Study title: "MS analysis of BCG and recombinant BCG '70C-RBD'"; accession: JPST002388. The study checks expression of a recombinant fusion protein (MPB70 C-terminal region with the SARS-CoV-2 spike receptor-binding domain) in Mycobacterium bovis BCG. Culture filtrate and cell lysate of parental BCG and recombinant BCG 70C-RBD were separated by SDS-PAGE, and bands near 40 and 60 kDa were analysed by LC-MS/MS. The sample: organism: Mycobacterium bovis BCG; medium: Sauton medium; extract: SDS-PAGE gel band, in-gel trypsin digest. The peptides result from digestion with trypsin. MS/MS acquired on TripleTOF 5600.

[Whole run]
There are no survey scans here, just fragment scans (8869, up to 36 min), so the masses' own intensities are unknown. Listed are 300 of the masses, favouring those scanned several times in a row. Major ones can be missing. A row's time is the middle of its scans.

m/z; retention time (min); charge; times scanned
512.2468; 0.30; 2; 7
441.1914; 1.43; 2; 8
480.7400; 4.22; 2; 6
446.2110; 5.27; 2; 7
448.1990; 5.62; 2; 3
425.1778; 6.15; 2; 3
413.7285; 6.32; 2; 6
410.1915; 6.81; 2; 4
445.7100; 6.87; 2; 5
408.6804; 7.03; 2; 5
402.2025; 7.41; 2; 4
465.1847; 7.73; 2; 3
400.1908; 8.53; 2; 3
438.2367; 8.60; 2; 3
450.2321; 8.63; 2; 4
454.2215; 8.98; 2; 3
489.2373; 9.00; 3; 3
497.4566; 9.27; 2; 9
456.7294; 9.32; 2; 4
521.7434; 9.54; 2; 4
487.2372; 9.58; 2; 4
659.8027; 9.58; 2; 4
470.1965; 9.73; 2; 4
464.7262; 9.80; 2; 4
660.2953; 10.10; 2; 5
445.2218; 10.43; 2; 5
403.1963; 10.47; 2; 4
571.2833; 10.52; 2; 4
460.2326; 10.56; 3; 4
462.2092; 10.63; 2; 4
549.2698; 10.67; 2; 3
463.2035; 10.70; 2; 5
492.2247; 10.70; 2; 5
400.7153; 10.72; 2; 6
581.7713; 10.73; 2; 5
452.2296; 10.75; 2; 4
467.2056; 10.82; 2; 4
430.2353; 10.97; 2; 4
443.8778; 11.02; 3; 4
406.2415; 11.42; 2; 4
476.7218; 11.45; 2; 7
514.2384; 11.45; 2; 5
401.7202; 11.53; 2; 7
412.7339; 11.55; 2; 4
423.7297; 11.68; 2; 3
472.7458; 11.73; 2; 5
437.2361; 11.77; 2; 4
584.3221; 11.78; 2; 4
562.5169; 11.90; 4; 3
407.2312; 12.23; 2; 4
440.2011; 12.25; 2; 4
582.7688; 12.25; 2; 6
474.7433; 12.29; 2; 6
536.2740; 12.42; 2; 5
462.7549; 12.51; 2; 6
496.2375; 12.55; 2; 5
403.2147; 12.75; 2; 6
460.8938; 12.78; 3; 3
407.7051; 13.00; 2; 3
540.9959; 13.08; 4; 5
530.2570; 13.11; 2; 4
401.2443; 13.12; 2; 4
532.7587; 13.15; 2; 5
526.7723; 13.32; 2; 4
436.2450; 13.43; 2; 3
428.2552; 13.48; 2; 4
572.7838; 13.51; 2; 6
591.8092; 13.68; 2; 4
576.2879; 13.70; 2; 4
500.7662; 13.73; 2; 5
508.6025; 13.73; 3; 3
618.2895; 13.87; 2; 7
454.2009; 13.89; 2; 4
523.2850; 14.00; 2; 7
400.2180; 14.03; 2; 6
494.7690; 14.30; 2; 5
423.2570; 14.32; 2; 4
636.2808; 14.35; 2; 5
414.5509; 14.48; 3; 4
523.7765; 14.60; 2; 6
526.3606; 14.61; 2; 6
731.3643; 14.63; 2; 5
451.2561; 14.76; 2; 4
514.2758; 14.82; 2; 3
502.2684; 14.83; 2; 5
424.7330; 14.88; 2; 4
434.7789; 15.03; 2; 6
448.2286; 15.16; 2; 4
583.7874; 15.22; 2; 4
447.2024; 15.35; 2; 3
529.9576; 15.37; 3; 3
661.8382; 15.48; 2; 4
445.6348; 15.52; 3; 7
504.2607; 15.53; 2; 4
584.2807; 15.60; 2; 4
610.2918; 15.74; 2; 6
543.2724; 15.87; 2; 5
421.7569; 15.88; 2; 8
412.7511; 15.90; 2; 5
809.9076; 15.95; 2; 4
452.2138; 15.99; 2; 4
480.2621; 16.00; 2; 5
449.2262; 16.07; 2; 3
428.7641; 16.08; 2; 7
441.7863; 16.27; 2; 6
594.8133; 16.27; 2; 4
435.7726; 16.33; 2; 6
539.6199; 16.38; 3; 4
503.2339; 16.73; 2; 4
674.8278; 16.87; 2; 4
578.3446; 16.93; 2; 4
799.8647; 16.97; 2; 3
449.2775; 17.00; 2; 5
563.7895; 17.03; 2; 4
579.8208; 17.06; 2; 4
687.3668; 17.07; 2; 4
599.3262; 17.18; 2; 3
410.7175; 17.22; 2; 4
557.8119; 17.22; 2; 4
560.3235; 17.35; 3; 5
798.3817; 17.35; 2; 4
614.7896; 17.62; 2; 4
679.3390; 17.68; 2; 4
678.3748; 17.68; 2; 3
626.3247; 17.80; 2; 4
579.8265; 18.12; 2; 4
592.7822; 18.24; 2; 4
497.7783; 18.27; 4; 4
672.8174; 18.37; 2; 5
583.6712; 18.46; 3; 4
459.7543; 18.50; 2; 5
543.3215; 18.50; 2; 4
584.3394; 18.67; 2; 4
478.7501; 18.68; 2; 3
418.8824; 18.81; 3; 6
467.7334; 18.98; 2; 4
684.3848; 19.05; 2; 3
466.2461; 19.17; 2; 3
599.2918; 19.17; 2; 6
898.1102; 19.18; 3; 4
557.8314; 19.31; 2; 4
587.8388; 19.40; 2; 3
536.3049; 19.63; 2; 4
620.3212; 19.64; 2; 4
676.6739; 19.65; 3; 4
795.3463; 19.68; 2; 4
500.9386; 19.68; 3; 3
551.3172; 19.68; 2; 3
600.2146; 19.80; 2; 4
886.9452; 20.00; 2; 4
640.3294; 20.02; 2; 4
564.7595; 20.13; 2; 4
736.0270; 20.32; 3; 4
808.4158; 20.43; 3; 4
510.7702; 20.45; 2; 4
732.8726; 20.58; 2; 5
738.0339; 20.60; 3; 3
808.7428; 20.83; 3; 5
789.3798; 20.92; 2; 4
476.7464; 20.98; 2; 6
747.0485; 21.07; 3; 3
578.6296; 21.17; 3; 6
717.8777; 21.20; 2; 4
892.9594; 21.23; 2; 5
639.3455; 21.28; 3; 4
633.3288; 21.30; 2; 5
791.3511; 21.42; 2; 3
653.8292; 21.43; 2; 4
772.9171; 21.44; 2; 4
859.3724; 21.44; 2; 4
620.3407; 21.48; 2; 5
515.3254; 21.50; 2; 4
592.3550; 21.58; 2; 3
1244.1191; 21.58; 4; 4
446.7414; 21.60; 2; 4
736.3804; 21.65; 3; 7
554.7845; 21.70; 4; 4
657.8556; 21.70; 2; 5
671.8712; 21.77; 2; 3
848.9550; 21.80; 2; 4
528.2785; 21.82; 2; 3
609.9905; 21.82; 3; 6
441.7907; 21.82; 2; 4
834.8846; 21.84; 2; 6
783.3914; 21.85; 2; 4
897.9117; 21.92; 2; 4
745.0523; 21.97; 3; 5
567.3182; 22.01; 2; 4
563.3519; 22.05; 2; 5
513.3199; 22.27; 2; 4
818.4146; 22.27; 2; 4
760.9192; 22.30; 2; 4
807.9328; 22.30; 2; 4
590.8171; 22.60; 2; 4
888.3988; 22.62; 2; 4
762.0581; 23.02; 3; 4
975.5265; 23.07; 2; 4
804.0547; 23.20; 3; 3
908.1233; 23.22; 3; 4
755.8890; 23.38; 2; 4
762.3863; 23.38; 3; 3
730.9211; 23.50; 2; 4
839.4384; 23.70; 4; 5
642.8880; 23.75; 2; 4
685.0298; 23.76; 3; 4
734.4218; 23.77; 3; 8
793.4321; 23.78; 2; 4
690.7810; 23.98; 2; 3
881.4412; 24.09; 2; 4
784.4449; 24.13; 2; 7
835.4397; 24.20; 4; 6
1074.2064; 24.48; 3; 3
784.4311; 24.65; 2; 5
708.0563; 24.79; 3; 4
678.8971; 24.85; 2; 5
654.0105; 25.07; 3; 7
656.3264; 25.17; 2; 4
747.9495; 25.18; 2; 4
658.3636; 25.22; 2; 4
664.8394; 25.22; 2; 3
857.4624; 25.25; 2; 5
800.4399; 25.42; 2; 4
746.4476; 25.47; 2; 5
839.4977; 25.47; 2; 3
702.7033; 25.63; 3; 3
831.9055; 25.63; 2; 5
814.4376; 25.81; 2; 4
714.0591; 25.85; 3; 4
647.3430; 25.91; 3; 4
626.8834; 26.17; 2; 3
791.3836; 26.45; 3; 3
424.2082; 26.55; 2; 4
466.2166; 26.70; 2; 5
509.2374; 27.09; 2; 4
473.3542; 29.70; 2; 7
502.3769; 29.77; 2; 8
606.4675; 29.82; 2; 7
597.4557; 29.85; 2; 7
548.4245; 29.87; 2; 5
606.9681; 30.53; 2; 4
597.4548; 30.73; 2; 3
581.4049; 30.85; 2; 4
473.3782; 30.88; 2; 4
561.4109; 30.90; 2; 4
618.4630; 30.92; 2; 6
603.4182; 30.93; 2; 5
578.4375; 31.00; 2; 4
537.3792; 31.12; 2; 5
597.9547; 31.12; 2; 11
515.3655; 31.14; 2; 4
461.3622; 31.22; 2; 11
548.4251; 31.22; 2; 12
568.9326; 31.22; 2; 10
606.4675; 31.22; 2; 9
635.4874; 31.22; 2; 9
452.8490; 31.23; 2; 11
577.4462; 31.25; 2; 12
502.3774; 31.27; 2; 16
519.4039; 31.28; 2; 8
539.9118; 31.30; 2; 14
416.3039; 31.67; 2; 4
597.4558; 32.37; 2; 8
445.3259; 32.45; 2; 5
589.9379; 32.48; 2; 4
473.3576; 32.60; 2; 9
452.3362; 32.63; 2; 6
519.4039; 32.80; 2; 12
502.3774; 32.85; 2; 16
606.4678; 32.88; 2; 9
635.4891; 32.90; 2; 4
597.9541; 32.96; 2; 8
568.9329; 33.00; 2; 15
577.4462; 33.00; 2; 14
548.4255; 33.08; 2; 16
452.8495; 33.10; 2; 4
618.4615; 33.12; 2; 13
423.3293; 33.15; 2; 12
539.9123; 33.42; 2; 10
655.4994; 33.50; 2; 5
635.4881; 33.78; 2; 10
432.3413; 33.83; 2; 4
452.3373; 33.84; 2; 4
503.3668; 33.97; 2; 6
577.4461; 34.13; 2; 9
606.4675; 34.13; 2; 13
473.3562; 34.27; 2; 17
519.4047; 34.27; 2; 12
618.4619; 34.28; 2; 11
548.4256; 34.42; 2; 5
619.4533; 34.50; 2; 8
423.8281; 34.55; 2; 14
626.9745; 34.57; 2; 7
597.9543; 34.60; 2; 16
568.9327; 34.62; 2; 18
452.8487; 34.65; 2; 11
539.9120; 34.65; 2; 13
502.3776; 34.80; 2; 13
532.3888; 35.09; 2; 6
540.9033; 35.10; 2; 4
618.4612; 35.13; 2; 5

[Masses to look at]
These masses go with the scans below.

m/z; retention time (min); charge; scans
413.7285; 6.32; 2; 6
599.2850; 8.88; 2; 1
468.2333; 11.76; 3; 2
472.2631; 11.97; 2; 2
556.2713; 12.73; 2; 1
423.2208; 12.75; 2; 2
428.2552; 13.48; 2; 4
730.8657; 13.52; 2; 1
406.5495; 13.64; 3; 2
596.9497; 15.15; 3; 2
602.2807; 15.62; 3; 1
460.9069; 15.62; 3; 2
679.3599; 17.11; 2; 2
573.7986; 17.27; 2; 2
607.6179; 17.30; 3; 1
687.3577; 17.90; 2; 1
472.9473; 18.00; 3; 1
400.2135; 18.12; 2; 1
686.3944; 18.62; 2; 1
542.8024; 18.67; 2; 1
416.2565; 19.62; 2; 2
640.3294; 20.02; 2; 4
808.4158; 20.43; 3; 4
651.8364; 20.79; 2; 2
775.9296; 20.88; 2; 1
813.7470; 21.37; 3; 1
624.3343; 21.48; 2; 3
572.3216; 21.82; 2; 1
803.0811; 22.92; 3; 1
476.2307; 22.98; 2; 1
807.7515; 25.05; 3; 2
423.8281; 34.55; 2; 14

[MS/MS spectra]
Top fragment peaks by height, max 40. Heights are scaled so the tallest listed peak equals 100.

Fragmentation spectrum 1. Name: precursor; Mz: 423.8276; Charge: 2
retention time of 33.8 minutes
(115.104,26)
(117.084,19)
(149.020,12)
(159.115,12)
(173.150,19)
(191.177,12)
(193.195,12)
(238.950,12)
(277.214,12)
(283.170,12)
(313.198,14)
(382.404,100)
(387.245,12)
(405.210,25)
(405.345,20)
Annotation: no ion series assigned
Putative IDs: none found

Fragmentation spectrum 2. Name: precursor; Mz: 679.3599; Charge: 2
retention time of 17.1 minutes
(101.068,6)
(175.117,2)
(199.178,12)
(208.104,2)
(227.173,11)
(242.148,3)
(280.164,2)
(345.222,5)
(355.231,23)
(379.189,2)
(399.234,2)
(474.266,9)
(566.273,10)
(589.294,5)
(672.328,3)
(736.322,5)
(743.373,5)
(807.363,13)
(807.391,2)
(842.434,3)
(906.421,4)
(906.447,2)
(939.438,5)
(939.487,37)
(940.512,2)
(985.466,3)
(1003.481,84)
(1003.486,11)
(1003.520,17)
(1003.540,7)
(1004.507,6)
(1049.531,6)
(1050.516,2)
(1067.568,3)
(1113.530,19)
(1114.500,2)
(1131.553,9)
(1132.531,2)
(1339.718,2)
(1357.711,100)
Annotation: 1357.711 -> precursor | 939.487 -> y9-CH4SO | 355.231 -> b3 | 1113.530 -> y10-H2O | 807.363 -> y7 | 199.178 -> a2 | 227.173 -> b2 | 1003.486 -> y9 | 566.273 -> y10(2+) | 474.266 -> y4 | 1131.553 -> y10 | 589.294 -> y5 | 736.322 -> y6 | 345.222 -> y3 | 842.434 -> y8-CH4SO | 672.328 -> y6-CH4SO | 985.466 -> y9-H2O | 906.447 -> y8 | 1114.500 -> y10-NH3 | 175.117 -> y1
Putative IDs:
1. LIQPVAM(+15.99)DEGLR (prob. 99%)

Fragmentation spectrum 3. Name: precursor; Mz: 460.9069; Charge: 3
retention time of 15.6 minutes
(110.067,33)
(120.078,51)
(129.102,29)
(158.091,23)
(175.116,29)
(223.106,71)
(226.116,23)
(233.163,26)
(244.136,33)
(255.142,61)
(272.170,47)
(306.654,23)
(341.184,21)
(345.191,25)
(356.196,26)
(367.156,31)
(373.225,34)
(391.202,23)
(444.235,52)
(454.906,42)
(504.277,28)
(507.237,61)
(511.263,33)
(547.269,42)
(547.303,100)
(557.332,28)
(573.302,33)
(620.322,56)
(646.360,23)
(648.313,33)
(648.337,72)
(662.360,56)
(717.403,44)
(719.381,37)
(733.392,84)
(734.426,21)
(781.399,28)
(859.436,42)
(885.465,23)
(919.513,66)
Annotation: 733.392 -> b7 | 648.337 -> y6 | 255.142 -> y2-NH3 | 662.360 -> b6 | 120.078 -> immonium F | 272.170 -> y2 | 454.906 -> precursor-H2O(3+) | 859.436 -> y9-H2O | 719.381 -> y7 | 373.225 -> y3 | 244.136 -> b4-NH3(2+) | 573.302 -> b5-H2O | 175.116 -> y1 | 504.277 -> b4 | 356.196 -> y3-NH3 | 158.091 -> y1-NH3 | 226.116 -> b2-H2O | 391.202 -> b3
Putative IDs:
1. DKFLSAATSSTPR (prob. 99%)

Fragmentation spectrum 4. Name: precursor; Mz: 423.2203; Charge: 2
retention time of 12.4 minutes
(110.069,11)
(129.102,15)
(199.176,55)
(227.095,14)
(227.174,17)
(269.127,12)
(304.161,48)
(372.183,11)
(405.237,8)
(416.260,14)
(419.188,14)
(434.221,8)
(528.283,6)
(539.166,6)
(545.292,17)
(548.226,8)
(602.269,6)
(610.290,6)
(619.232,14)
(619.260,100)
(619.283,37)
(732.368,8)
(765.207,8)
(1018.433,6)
Annotation: 619.260 -> y5 | 199.176 -> a2 | 304.161 -> y2 | 227.174 -> b2 | 419.188 -> y3 | 548.226 -> y4
Putative IDs:
1. LIAEDER (prob. 98%)

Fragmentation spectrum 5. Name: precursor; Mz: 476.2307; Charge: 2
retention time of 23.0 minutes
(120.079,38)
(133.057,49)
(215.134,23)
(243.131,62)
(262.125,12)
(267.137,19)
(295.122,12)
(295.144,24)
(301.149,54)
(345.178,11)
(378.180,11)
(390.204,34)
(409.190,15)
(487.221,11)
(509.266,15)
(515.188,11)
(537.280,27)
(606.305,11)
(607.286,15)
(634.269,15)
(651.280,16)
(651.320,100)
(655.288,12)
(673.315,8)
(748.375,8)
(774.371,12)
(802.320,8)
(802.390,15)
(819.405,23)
Annotation: 651.320 -> b5 | 243.131 -> b2 | 301.149 -> y3 | 120.079 -> immonium F | 390.204 -> b3 | 537.280 -> b4 | 295.144 -> internal-FF | 819.405 -> b7 | 802.390 -> b7-NH3 | 409.190 -> internal-FFN | 748.375 -> b6
Putative IDs:
1. LEFFNPAN (prob. 99%)

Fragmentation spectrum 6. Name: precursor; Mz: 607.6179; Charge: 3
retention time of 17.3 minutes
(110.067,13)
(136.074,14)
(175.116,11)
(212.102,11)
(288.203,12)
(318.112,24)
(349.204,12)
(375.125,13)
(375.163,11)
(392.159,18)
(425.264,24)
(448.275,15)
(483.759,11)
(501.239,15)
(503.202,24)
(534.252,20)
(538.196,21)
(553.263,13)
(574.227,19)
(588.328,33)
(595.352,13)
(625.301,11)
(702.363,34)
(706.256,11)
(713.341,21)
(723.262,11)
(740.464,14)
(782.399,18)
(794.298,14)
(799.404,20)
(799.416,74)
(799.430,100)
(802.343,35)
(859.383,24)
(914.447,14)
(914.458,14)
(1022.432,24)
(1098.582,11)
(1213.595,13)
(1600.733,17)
Annotation: 799.416 -> y6 | 702.363 -> y5 | 588.328 -> y4 | 318.112 -> internal-PGM(+31.99) | 425.264 -> y3 | 1022.432 -> b10 | 538.196 -> b5 | 534.252 -> y14(3+) | 574.227 -> internal-PGM(+31.99)GQA | 782.399 -> y6-NH3 | 1600.733 -> y14 | 136.074 -> immonium Y | 914.447 -> y7 | 553.263 -> y15(3+) | 288.203 -> y2 | 1098.582 -> y9 | 212.102 -> internal-PN | 175.116 -> y1 | 375.163 -> b4 | 723.262 -> b7 | 706.256 -> b7-NH3
Putative IDs:
1. YGPGM(+31.99)GQALDPNYHLR (prob. 85%)

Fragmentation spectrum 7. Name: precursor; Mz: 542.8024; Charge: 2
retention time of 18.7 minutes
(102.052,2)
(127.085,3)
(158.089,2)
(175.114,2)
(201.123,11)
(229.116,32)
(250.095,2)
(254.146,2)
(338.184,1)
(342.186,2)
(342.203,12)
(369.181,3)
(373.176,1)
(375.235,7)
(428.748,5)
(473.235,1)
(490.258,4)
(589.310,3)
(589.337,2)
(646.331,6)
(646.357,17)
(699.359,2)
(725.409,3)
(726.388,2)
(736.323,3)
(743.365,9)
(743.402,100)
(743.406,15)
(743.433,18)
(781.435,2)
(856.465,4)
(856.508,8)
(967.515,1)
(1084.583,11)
Annotation: 229.116 -> b2 | 646.357 -> y6 | 743.406 -> y7 | 342.203 -> b3 | 201.123 -> a2 | 375.235 -> y3 | 428.748 -> y8(2+) | 490.258 -> y4 | 726.388 -> y7-NH3 | 589.337 -> y5 | 473.235 -> y4-NH3 | 967.515 -> y9-H2O
Putative IDs:
1. VEIPGVDTVR (prob. 99%)

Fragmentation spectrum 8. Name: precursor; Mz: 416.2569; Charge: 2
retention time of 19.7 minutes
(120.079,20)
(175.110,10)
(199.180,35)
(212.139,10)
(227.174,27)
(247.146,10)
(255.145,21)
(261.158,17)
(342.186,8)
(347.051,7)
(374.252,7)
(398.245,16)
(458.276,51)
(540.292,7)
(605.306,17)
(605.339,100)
Annotation: 605.339 -> y5 | 458.276 -> y4 | 199.180 -> a2 | 227.174 -> b2 | 255.145 -> y2-NH3 | 120.079 -> immonium F | 261.158 -> internal-LF | 247.146 -> internal-FV
Putative IDs:
1. LLFVSPR (prob. 80%)
2. LIFVSPR (prob. 5%)

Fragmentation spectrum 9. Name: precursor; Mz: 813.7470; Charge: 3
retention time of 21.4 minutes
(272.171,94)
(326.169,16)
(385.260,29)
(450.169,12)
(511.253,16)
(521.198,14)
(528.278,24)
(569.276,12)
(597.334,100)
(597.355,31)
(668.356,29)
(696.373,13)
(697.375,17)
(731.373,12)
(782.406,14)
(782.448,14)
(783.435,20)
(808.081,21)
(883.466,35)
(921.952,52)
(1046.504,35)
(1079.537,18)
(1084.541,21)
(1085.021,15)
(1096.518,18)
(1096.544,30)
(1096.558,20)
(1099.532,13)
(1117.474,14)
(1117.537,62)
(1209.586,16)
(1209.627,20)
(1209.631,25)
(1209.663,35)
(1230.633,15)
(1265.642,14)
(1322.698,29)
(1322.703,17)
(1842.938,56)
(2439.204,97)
Annotation: 597.334 -> y5 | 272.171 -> y2 | 1117.537 -> y10 | 1842.938 -> b19 | 1046.504 -> y9 | 883.466 -> y8 | 1096.544 -> b12 | 385.260 -> y3 | 528.278 -> b6 | 808.081 -> precursor-NH3(3+) | 1209.627 -> b13 | 1322.703 -> b14 | 511.253 -> b6-NH3 | 1230.633 -> y11 | 782.406 -> y7 | 1099.532 -> y10-H2O | 696.373 -> b8 | 450.169 -> internal-AM(+31.99)TN
Putative IDs:
1. VGVTGNPANTNALIAM(+31.99)TNAPDIPR (prob. 40%)

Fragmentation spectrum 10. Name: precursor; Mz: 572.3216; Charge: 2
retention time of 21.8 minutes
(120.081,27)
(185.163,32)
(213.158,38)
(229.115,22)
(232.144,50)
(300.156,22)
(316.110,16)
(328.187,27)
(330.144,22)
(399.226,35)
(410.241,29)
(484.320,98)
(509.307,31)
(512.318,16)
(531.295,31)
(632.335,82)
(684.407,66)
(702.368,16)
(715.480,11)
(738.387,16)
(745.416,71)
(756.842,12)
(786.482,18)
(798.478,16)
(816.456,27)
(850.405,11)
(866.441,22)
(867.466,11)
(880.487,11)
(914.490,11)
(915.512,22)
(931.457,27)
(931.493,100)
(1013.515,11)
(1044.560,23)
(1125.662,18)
Annotation: 931.493 -> y9 | 632.335 -> y6 | 745.416 -> y7 | 232.144 -> y2 | 213.158 -> b2 | 399.226 -> b4 | 185.163 -> a2 | 531.295 -> y5 | 328.187 -> b3 | 816.456 -> y8 | 1044.560 -> y10 | 300.156 -> internal-LDA | 330.144 -> y3-NH3
Putative IDs:
1. VLDALTALDGR (prob. 99%)

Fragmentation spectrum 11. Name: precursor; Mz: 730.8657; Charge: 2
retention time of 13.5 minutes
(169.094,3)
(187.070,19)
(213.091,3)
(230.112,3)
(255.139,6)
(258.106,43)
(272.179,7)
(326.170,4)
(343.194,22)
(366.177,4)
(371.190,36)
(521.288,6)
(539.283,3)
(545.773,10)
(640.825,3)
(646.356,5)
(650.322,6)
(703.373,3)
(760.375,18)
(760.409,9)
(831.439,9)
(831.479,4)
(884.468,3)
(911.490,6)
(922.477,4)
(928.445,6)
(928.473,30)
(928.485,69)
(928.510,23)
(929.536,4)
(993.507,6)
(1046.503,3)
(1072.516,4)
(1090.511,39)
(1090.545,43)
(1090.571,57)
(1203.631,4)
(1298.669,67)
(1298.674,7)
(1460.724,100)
Annotation: no ion series assigned
Putative IDs: no peptide assigned

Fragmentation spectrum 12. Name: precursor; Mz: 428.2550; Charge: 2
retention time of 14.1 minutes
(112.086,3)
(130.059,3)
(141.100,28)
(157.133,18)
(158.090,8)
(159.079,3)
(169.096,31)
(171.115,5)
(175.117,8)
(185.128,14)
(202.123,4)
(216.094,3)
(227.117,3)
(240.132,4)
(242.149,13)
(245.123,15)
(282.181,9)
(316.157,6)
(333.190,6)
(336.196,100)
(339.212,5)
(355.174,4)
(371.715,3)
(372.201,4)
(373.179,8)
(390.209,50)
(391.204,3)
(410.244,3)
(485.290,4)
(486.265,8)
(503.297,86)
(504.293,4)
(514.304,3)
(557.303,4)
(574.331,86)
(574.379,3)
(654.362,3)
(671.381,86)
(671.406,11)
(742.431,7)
Annotation: 336.196 -> y7(2+) | 574.331 -> y6 | 503.297 -> y5 | 671.381 -> y7 | 390.209 -> y4 | 169.096 -> internal-AP | 157.133 -> a2 | 245.123 -> y2-NH3 | 185.128 -> b2 | 242.149 -> internal-ALG | 282.181 -> b3 | 158.090 -> y1-NH3 | 175.117 -> y1 | 373.179 -> y4-NH3 | 486.265 -> y5-NH3 | 742.431 -> y8 | 316.157 -> y3-NH3 | 333.190 -> y3 | 240.132 -> internal-APA | 485.290 -> y5-H2O | 372.201 -> y4-H2O | 557.303 -> y6-NH3 | 371.715 -> y8(2+) | 112.086 -> immonium R-NH3 | 654.362 -> y7-NH3
Putative IDs:
1. LAPALGASR (prob. 99%)

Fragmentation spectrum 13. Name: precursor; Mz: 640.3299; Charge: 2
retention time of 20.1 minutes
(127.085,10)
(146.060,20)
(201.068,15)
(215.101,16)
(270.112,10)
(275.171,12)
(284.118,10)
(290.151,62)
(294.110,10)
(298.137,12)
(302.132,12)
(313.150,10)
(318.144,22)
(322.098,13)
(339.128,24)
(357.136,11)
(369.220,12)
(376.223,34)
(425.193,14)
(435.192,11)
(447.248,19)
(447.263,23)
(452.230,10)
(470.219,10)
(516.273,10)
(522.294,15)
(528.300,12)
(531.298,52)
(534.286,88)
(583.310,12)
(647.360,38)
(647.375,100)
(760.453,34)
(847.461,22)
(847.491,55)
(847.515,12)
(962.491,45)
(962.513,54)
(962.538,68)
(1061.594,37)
Annotation: 647.375 -> y7 | 534.286 -> y6 | 290.151 -> a2 | 847.491 -> y9 | 962.513 -> y10 | 531.298 -> y11(2+) | 1061.594 -> y11 | 760.453 -> y8 | 376.223 -> y4 | 447.263 -> y5 | 318.144 -> b2 | 215.101 -> internal-VD | 522.294 -> y11-H2O(2+) | 275.171 -> y3 | 516.273 -> y6-H2O
Putative IDs:
1. W(+31.99)VDSLLSATAGK (prob. 90%)

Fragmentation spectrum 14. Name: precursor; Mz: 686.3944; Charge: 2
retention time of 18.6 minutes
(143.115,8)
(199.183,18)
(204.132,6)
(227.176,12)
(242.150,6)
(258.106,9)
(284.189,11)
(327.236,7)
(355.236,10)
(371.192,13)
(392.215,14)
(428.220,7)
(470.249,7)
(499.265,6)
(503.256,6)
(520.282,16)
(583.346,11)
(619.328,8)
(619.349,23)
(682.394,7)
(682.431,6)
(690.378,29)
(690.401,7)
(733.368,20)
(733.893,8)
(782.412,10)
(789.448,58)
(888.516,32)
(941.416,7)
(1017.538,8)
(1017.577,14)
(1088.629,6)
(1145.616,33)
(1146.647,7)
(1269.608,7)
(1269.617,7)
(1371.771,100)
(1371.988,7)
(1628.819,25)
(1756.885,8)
Annotation: 789.448 -> y8 | 1145.616 -> y12 | 888.516 -> y9 | 690.378 -> y7 | 619.349 -> y6 | 199.183 -> a2 | 392.215 -> y4 | 371.192 -> internal-LGAE | 227.176 -> b2 | 583.346 -> b6 | 355.236 -> b4 | 242.150 -> internal-LGA
Putative IDs:
1. LLGAEVVAVQTGSK (prob. 99%)

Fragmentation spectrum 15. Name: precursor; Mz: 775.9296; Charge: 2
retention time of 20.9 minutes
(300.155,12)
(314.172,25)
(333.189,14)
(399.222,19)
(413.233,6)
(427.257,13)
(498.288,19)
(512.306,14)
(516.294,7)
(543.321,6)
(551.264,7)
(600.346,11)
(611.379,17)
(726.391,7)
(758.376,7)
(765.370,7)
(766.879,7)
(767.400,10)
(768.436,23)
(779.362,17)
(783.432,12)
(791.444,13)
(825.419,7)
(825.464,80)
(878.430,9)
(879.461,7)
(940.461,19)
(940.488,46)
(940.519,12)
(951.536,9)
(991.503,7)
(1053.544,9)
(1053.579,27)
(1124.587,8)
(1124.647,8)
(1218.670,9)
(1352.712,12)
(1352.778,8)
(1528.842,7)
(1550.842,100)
Annotation: 825.464 -> y9 | 940.488 -> y10 | 1053.579 -> y11 | 314.172 -> b3 | 768.436 -> y8 | 498.288 -> b5 | 399.222 -> internal-VDLA | 611.379 -> b6 | 333.189 -> y3 | 427.257 -> b4 | 1352.712 -> y14 | 300.155 -> internal-DLA | 783.432 -> b8 | 600.346 -> y6 | 1218.670 -> b13 | 1124.587 -> y12 | 726.391 -> b7 | 543.321 -> y5 | 413.233 -> y9(2+)
Putative IDs:
1. VVDLAIDGPAGPIGTR (prob. 99%)

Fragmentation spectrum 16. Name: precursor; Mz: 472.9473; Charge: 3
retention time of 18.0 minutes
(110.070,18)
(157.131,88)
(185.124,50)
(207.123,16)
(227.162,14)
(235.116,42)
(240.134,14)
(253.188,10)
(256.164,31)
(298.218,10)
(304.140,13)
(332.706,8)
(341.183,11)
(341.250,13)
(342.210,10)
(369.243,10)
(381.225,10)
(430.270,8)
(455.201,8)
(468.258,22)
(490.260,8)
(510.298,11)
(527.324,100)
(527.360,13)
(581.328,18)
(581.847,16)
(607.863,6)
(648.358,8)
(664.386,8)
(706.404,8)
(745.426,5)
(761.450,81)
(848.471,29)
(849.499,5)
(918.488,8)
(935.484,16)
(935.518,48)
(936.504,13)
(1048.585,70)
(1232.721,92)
Annotation: 527.324 -> y5 | 1232.721 -> y12 | 157.131 -> a2 | 761.450 -> y7 | 1048.585 -> y10 | 935.518 -> y9 | 235.116 -> internal-PH | 256.164 -> b3 | 848.471 -> y8 | 468.258 -> y9(2+) | 110.070 -> immonium H | 207.123 -> internal-PH-CO | 240.134 -> internal-PAA | 510.298 -> y5-NH3 | 369.243 -> b4 | 342.210 -> y3-NH3 | 381.225 -> y7(2+) | 664.386 -> y6 | 918.488 -> y9-NH3 | 430.270 -> y4 | 607.863 -> y12-H2O(2+)
Putative IDs:
1. AIALISSPHPAALR (prob. 99%)

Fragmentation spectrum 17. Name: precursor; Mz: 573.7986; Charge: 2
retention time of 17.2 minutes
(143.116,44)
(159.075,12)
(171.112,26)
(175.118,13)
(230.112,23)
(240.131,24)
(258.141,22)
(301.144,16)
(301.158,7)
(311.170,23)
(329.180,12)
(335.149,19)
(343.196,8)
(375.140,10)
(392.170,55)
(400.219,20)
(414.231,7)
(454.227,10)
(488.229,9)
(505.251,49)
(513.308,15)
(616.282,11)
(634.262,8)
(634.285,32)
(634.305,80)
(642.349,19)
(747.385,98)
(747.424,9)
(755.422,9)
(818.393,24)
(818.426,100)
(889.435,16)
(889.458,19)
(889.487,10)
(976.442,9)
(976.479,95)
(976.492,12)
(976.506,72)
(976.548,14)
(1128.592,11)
Annotation: 818.426 -> y7 | 747.385 -> y6 | 634.305 -> y5 | 392.170 -> y3 | 505.251 -> y4 | 143.116 -> a2 | 171.112 -> b2 | 240.131 -> b3-H2O | 311.170 -> b4-H2O | 230.112 -> internal-SAA | 258.141 -> b3 | 400.219 -> b5 | 642.349 -> b7 | 889.458 -> y8 | 335.149 -> y2 | 513.308 -> b6 | 175.118 -> y1 | 329.180 -> b4 | 976.492 -> y9 | 159.075 -> internal-SA | 616.282 -> y5-H2O | 375.140 -> y3-NH3 | 488.229 -> y4-NH3 | 755.422 -> b8 | 343.196 -> internal-SAAL
Putative IDs:
1. AVSAALEIGC(+57.02)R (prob. 99%)

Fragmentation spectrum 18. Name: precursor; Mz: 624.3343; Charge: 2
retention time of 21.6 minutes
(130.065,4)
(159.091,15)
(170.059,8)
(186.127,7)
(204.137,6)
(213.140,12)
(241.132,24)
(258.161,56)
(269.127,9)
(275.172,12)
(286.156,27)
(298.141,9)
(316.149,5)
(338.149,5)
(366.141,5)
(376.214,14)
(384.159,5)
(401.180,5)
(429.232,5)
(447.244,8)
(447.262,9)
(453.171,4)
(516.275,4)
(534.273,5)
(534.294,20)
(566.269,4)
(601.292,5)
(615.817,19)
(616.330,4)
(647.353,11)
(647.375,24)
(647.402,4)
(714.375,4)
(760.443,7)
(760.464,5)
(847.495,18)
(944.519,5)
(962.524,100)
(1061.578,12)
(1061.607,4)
Against scan 13, this peptide measures about 31.99 Da lighter. Shared peaks include scan 13's y4, y5, y6, y7, y8, y9, y10 and y11. Shifted by that mass: scan 13's b2 to 286.156.
Annotation: 962.524 -> y10 | 258.161 -> a2 | 286.156 -> b2 | 647.375 -> y7 | 534.294 -> y6 | 615.817 -> precursor-NH3(2+) | 847.495 -> y9 | 159.091 -> immonium W | 376.214 -> y4 | 275.172 -> y3 | 1061.578 -> y11 | 298.141 -> internal-DSL-H2O | 447.262 -> y5 | 204.137 -> y2 | 316.149 -> internal-DSL | 601.292 -> b5 | 944.519 -> y10-H2O | 401.180 -> b3 | 760.464 -> y8 | 516.275 -> y6-H2O | 714.375 -> b6
Putative IDs:
1. WVDSLLSATAGK (prob. 99%)

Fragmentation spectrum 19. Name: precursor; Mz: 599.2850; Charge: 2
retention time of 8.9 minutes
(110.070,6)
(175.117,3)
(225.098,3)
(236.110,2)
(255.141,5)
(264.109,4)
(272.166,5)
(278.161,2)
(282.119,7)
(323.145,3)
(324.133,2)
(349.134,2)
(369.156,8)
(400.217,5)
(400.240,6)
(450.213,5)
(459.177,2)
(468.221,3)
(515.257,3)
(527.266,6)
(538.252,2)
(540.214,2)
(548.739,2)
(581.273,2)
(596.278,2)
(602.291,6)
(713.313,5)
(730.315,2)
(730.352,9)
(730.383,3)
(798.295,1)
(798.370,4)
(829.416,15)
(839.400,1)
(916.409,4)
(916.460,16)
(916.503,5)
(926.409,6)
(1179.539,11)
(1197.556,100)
Annotation: 1197.556 -> precursor | 916.460 -> y8 | 829.416 -> y7 | 730.352 -> y6 | 369.156 -> b4 | 282.119 -> b3 | 110.070 -> immonium H | 527.266 -> y9(2+) | 602.291 -> y5 | 926.409 -> b9 | 713.313 -> y6-NH3 | 255.141 -> y2-NH3 | 450.213 -> b5-H2O | 264.109 -> b3-H2O | 515.257 -> y4 | 468.221 -> b5 | 175.117 -> y1 | 596.278 -> b6
Putative IDs:
1. SGHSVQSDQPR (prob. 99%)

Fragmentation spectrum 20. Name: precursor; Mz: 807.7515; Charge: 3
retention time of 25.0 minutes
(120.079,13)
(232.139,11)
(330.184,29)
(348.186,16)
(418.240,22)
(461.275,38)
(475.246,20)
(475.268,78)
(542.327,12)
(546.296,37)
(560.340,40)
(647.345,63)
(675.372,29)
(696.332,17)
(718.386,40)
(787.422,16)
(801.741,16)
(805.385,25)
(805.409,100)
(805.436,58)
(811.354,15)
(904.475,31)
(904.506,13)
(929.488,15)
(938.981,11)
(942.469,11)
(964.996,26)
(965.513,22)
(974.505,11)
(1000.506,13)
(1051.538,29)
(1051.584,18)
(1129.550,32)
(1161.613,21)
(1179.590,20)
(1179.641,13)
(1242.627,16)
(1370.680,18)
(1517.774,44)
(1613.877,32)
Annotation: 805.409 -> y9 | 475.268 -> y5 | 647.345 -> y7 | 1517.774 -> b13 | 560.340 -> b5 | 718.386 -> y8 | 461.275 -> b4 | 546.296 -> y6 | 1129.550 -> b10 | 904.475 -> y10 | 1051.538 -> y11 | 330.184 -> b3-H2O | 675.372 -> b6 | 418.240 -> y4 | 1161.613 -> y22(2+) | 1179.590 -> y12 | 1370.680 -> b12 | 696.332 -> internal-PNNEIQ | 1242.627 -> b11 | 801.741 -> precursor-H2O(3+) | 348.186 -> b3 | 120.079 -> immonium F | 1000.506 -> b9 | 542.327 -> b5-H2O | 232.139 -> y2
Putative IDs:
1. VTFIVDPNNEIQFVSATAGSVGR (prob. 99%)

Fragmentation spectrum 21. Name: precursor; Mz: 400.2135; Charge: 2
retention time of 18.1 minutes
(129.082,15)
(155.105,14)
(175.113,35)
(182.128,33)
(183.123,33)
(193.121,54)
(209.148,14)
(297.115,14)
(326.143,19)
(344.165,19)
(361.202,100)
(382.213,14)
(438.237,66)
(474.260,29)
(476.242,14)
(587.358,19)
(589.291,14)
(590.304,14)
Annotation: no ion series assigned
Putative IDs: no reliable match

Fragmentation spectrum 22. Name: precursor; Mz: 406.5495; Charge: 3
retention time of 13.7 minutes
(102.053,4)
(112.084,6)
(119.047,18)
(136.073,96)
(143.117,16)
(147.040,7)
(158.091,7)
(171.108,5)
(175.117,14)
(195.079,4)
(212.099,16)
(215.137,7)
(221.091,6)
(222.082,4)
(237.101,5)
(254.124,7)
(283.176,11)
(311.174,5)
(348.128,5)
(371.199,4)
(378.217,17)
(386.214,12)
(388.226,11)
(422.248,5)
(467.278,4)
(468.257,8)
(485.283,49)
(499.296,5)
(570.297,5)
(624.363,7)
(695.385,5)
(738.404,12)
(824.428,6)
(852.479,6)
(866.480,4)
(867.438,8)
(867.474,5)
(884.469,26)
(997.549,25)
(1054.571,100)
Annotation: 1054.571 -> y10 | 136.073 -> immonium Y | 485.283 -> y5 | 884.469 -> y8 | 997.549 -> y9 | 378.217 -> y7(2+) | 175.117 -> y1 | 738.404 -> y7-NH3 | 388.226 -> y4 | 468.257 -> y5-NH3 | 867.438 -> y8-NH3 | 624.363 -> y6-NH3 | 158.091 -> y1-NH3 | 221.091 -> b2 | 102.053 -> immonium E | 371.199 -> y4-NH3
Putative IDs:
1. YGLENRPGGVR (prob. 99%)

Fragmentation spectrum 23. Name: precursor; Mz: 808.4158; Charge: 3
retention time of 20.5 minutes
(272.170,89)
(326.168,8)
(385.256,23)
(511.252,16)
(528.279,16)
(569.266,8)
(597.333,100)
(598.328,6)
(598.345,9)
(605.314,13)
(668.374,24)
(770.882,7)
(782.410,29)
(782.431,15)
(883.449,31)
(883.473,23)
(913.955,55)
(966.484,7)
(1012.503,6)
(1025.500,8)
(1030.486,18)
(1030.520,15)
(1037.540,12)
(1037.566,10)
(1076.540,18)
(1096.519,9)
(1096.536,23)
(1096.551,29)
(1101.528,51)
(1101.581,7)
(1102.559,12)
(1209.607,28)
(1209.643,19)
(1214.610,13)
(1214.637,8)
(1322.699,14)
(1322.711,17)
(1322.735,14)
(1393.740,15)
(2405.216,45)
Annotation: 597.333 -> y5 | 272.170 -> y2 | 1101.528 -> y10 | 782.410 -> y7 | 1209.607 -> b13 | 668.374 -> y6 | 883.473 -> y8 | 385.256 -> y3 | 1096.536 -> b12 | 1030.486 -> y9 | 1322.711 -> b14 | 511.252 -> b6-NH3 | 528.279 -> b6 | 1393.740 -> b15 | 1214.610 -> y11 | 1037.540 -> y10-CH4SO | 1025.500 -> b11 | 569.266 -> internal-PANTNA | 326.168 -> internal-PDI | 1012.503 -> y9-H2O
Putative IDs:
1. VGVTGNPANTNALIAM(+15.99)TNAPDIPR (prob. 99%)

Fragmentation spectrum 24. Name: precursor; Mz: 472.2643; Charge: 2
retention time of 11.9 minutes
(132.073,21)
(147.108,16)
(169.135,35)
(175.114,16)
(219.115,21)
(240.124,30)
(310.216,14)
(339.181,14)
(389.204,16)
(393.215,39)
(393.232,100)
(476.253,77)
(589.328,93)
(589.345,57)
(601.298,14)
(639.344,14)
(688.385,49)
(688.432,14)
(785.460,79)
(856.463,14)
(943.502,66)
Annotation: 393.232 -> y8(2+) | 589.328 -> y6 | 785.460 -> y8 | 476.253 -> y5 | 688.385 -> y7 | 310.216 -> internal-PVL
Putative IDs:
1. ASPVLSGGQK (prob. 85%)

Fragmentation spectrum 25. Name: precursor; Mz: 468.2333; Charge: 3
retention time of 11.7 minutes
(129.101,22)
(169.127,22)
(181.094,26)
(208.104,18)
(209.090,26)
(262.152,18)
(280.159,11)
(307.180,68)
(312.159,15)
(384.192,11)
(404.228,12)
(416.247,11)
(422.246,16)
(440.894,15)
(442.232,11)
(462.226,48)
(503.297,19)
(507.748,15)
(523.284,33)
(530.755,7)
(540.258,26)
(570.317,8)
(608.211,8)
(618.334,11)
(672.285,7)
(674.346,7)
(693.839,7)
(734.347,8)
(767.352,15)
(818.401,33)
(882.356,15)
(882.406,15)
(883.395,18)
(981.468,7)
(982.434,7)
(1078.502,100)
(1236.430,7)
Annotation: 1078.502 -> y9 | 307.180 -> b3-H2O | 462.226 -> precursor-H2O(3+) | 523.284 -> y4 | 209.090 -> b2-NH3 | 129.101 -> y1-H2O | 503.297 -> b5-H2O | 262.152 -> y4(2+) | 422.246 -> b4 | 312.159 -> internal-PVD | 767.352 -> y6 | 404.228 -> b4-H2O | 618.334 -> b6-H2O | 734.347 -> b7-NH3 | 530.755 -> y9-H2O(2+) | 981.468 -> b9
Putative IDs:
1. QPVPVDDETM(+15.99)KK (prob. 90%)

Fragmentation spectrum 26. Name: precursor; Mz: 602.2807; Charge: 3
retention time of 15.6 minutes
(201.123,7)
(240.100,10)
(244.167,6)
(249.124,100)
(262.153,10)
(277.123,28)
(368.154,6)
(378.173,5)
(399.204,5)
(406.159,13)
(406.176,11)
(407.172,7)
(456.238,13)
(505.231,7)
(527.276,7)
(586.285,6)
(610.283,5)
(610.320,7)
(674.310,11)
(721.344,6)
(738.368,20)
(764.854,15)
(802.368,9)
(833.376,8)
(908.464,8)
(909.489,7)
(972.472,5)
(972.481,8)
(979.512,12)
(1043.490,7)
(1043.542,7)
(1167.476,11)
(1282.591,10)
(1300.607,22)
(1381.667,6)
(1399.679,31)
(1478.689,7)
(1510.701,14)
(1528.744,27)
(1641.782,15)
Annotation: 249.124 -> a2 | 1399.679 -> y13 | 277.123 -> b2 | 1528.744 -> y14 | 1300.607 -> y12 | 738.368 -> y7-CH4SO | 764.854 -> y14(2+) | 1641.782 -> y15 | 1510.701 -> y14-H2O | 406.159 -> b3 | 456.238 -> y4 | 979.512 -> y10-CH4SO | 674.310 -> y6 | 1282.591 -> y12-H2O | 262.153 -> y2 | 802.368 -> y7 | 833.376 -> b7 | 505.231 -> b4 | 527.276 -> y5 | 1043.490 -> y10 | 586.285 -> y11(2+) | 1381.667 -> y13-H2O | 378.173 -> a3 | 399.204 -> y3 | 972.472 -> y9
Putative IDs:
1. M(+31.99)LEVEQAGIQM(+15.99)AGHSR (prob. 90%)

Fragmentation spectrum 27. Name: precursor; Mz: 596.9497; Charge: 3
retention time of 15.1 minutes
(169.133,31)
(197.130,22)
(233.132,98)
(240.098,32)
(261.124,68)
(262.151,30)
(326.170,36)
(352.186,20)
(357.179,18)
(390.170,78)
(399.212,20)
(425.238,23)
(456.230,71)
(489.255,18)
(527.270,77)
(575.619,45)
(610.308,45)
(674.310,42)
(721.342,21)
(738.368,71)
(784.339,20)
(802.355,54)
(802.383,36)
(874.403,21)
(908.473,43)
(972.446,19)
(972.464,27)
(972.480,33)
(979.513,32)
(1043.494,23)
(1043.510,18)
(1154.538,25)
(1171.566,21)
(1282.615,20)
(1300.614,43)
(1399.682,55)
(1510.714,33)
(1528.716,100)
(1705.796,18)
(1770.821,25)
Relative to scan 26, the neutral mass is about 15.99 Da lighter. Shared peaks include that scan's y5, y6, y7, y9, y10, y12, y13 and y14. Moved by the same mass: scan 26's b2 to 261.124, b3 to 390.170.
Annotation: 1528.716 -> y14 | 233.132 -> a2 | 390.170 -> b3 | 527.270 -> y5 | 456.230 -> y4 | 738.368 -> y7-CH4SO | 261.124 -> b2 | 1399.682 -> y13 | 802.355 -> y7 | 575.619 -> precursor-CH4SO(3+) | 610.308 -> y6-CH4SO | 908.473 -> y9-CH4SO | 1300.614 -> y12 | 674.310 -> y6 | 326.170 -> b3-CH4SO | 1510.714 -> y14-H2O | 979.513 -> y10-CH4SO | 262.151 -> y2 | 972.464 -> y9 | 1154.538 -> y11-NH3 | 425.238 -> b4-CH4SO | 197.130 -> b2-CH4SO | 1171.566 -> y11 | 874.403 -> b8 | 399.212 -> y3 | 784.339 -> y7-H2O | 1282.615 -> y12-H2O | 357.179 -> internal-VEQ | 1043.510 -> y10
Putative IDs:
1. M(+15.99)LEVEQAGIQM(+15.99)AGHSR (prob. 99%)

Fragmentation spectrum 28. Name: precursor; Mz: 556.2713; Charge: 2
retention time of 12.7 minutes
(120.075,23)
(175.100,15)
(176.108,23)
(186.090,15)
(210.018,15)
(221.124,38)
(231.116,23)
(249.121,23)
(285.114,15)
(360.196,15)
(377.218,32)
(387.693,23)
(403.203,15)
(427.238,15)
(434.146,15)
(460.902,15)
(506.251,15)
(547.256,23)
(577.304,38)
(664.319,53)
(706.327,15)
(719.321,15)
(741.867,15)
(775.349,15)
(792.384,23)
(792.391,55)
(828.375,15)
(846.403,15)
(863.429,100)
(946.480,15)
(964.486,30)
Annotation: 863.429 -> y8 | 664.319 -> y6 | 577.304 -> y5 | 377.218 -> y3 | 964.486 -> y9 | 231.116 -> b2-H2O | 249.121 -> b2 | 387.693 -> y7-H2O(2+) | 792.384 -> y7 | 506.251 -> y4 | 775.349 -> y7-NH3 | 846.403 -> y8-NH3
Putative IDs:
1. FTAQSAETTR (prob. 99%)

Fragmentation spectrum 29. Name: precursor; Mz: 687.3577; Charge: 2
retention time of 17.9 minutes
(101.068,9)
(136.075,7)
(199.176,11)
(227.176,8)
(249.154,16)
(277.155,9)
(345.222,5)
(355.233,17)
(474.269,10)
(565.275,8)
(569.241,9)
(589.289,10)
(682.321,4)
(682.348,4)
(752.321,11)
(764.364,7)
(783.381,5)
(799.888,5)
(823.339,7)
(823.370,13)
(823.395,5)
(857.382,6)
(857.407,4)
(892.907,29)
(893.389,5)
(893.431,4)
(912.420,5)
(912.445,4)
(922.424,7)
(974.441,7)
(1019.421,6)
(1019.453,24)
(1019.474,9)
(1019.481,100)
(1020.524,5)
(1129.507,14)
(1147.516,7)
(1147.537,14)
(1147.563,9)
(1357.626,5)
Against scan 2, the neutral mass is about 16.00 Da heavier. Shared peaks include that scan's b2, b3, y3, y4 and y5. Moved by the same mass: scan 2's y6 to 752.321, y7 to 823.370, y8 to 922.424, y9 to 1019.481, y10 to 1147.537.
Annotation: 1019.481 -> y9 | 355.233 -> b3 | 1147.537 -> y10 | 823.370 -> y7 | 752.321 -> y6 | 474.269 -> y4 | 589.289 -> y5 | 565.275 -> y10-H2O(2+) | 227.176 -> b2 | 922.424 -> y8 | 345.222 -> y3
Putative IDs:
1. LIQPVAM(+31.99)DEGLR (prob. 90%)

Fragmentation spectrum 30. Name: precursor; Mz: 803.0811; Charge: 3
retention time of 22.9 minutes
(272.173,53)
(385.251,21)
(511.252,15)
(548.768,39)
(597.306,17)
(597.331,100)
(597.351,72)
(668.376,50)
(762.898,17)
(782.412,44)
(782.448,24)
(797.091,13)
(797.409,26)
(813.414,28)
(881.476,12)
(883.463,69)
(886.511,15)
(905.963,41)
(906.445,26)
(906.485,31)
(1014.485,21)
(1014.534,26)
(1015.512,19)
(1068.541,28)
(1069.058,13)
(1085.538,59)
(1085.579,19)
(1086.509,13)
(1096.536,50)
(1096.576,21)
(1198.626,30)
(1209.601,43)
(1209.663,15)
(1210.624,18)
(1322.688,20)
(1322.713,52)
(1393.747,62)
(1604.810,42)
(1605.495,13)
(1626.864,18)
Relative to scan 23, this peptide measures about 16.00 Da lighter. Recurring here: that scan's b14, b15, y2, y3, y5, y6, y7 and y8. Shifted by that mass: scan 23's y9 to 1014.485, y10 to 1085.538, y11 to 1198.626.
Annotation: 597.331 -> y5 | 883.463 -> y8 | 1393.747 -> b15 | 1085.538 -> y10 | 272.173 -> y2 | 1322.713 -> b14 | 668.376 -> y6 | 1096.536 -> b12 | 782.412 -> y7 | 1209.601 -> b13 | 1198.626 -> y11 | 1068.541 -> a12 | 797.409 -> precursor-NH3(3+) | 385.251 -> y3 | 1014.485 -> y9 | 511.252 -> b6-NH3 | 797.091 -> precursor-H2O(3+)
Putative IDs:
1. VGVTGNPANTNALIAMTNAPDIPR (prob. 90%)

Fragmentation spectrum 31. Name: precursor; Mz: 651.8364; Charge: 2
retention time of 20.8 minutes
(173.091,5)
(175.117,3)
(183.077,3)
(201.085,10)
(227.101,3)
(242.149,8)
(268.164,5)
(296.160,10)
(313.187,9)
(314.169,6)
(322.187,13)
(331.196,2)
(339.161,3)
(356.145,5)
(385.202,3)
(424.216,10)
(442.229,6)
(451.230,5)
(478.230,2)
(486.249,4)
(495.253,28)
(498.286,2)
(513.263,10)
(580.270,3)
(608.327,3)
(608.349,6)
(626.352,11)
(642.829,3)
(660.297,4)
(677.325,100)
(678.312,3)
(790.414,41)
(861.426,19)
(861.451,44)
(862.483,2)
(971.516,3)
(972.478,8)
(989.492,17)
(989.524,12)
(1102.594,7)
Annotation: 677.325 -> y5 | 861.451 -> y7 | 790.414 -> y6 | 495.253 -> y8(2+) | 989.492 -> y8 | 322.187 -> y2 | 626.352 -> b6 | 513.263 -> b5 | 424.216 -> b4-H2O | 296.160 -> b3-H2O | 201.085 -> b2 | 313.187 -> internal-ALQ | 242.149 -> internal-LQ | 972.478 -> y8-NH3 | 1102.594 -> y9 | 608.349 -> b6-H2O | 314.169 -> b3 | 442.229 -> b4 | 451.230 -> y3 | 356.145 -> internal-PEE | 173.091 -> a2 | 660.297 -> y5-NH3 | 486.249 -> y8-H2O(2+) | 227.101 -> internal-PE | 580.270 -> y4 | 183.077 -> b2-H2O | 339.161 -> y5(2+) | 642.829 -> precursor-H2O(2+) | 175.117 -> y1
Putative IDs:
1. EALQALPEEFR (prob. 99%)

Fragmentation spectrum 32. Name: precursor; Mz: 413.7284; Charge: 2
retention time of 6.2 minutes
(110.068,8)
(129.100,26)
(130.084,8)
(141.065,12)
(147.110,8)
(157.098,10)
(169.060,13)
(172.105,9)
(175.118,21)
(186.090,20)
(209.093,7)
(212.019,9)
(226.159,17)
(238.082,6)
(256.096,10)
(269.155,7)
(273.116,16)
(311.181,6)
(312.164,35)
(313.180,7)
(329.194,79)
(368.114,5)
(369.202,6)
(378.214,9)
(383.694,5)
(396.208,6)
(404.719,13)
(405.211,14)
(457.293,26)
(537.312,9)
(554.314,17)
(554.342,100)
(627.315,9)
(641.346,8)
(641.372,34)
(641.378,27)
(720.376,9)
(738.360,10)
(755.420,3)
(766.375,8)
Annotation: 554.342 -> y5 | 329.194 -> y3 | 312.164 -> y3-NH3 | 641.372 -> y6 | 457.293 -> y4 | 175.118 -> y1 | 186.090 -> b2 | 273.116 -> b3 | 405.211 -> precursor-NH3(2+) | 169.060 -> b2-NH3 | 404.719 -> precursor-H2O(2+) | 256.096 -> b3-NH3 | 378.214 -> y7(2+) | 537.312 -> y5-NH3 | 311.181 -> y3-H2O | 369.202 -> y7-H2O(2+) | 755.420 -> y7
Putative IDs:
1. ANSPKPGR (prob. 99%)

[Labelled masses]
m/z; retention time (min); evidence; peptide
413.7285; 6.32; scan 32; ANSPKPGR
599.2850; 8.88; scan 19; SGHSVQSDQPR
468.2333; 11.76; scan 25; QPVPVDDETM(+15.99)KK
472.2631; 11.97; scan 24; ASPVLSGGQK
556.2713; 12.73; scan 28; FTAQSAETTR
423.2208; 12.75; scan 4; LIAEDER
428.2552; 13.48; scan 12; LAPALGASR
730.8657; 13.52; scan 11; not assigned
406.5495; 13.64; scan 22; YGLENRPGGVR
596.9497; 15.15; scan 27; M(+15.99)LEVEQAGIQM(+15.99)AGHSR
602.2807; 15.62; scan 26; M(+31.99)LEVEQAGIQM(+15.99)AGHSR
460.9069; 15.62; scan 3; DKFLSAATSSTPR
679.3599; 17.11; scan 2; LIQPVAM(+15.99)DEGLR
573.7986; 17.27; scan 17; AVSAALEIGC(+57.02)R
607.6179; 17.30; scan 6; YGPGM(+31.99)GQALDPNYHLR
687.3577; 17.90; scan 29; LIQPVAM(+31.99)DEGLR
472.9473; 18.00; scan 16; AIALISSPHPAALR
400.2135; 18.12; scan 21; not assigned
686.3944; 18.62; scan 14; LLGAEVVAVQTGSK
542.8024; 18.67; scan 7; VEIPGVDTVR
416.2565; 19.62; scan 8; LLFVSPR (I or L uncertain)
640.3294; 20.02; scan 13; W(+31.99)VDSLLSATAGK
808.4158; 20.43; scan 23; VGVTGNPANTNALIAM(+15.99)TNAPDIPR
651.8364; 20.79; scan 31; EALQALPEEFR
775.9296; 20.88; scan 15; VVDLAIDGPAGPIGTR
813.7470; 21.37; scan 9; VGVTGNPANTNALIAM(+31.99)TNAPDIPR (only a guess)
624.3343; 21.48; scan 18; WVDSLLSATAGK
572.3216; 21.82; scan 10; VLDALTALDGR
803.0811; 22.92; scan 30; VGVTGNPANTNALIAMTNAPDIPR
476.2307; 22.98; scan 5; LEFFNPAN
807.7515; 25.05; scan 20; VTFIVDPNNEIQFVSATAGSVGR
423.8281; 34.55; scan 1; not assigned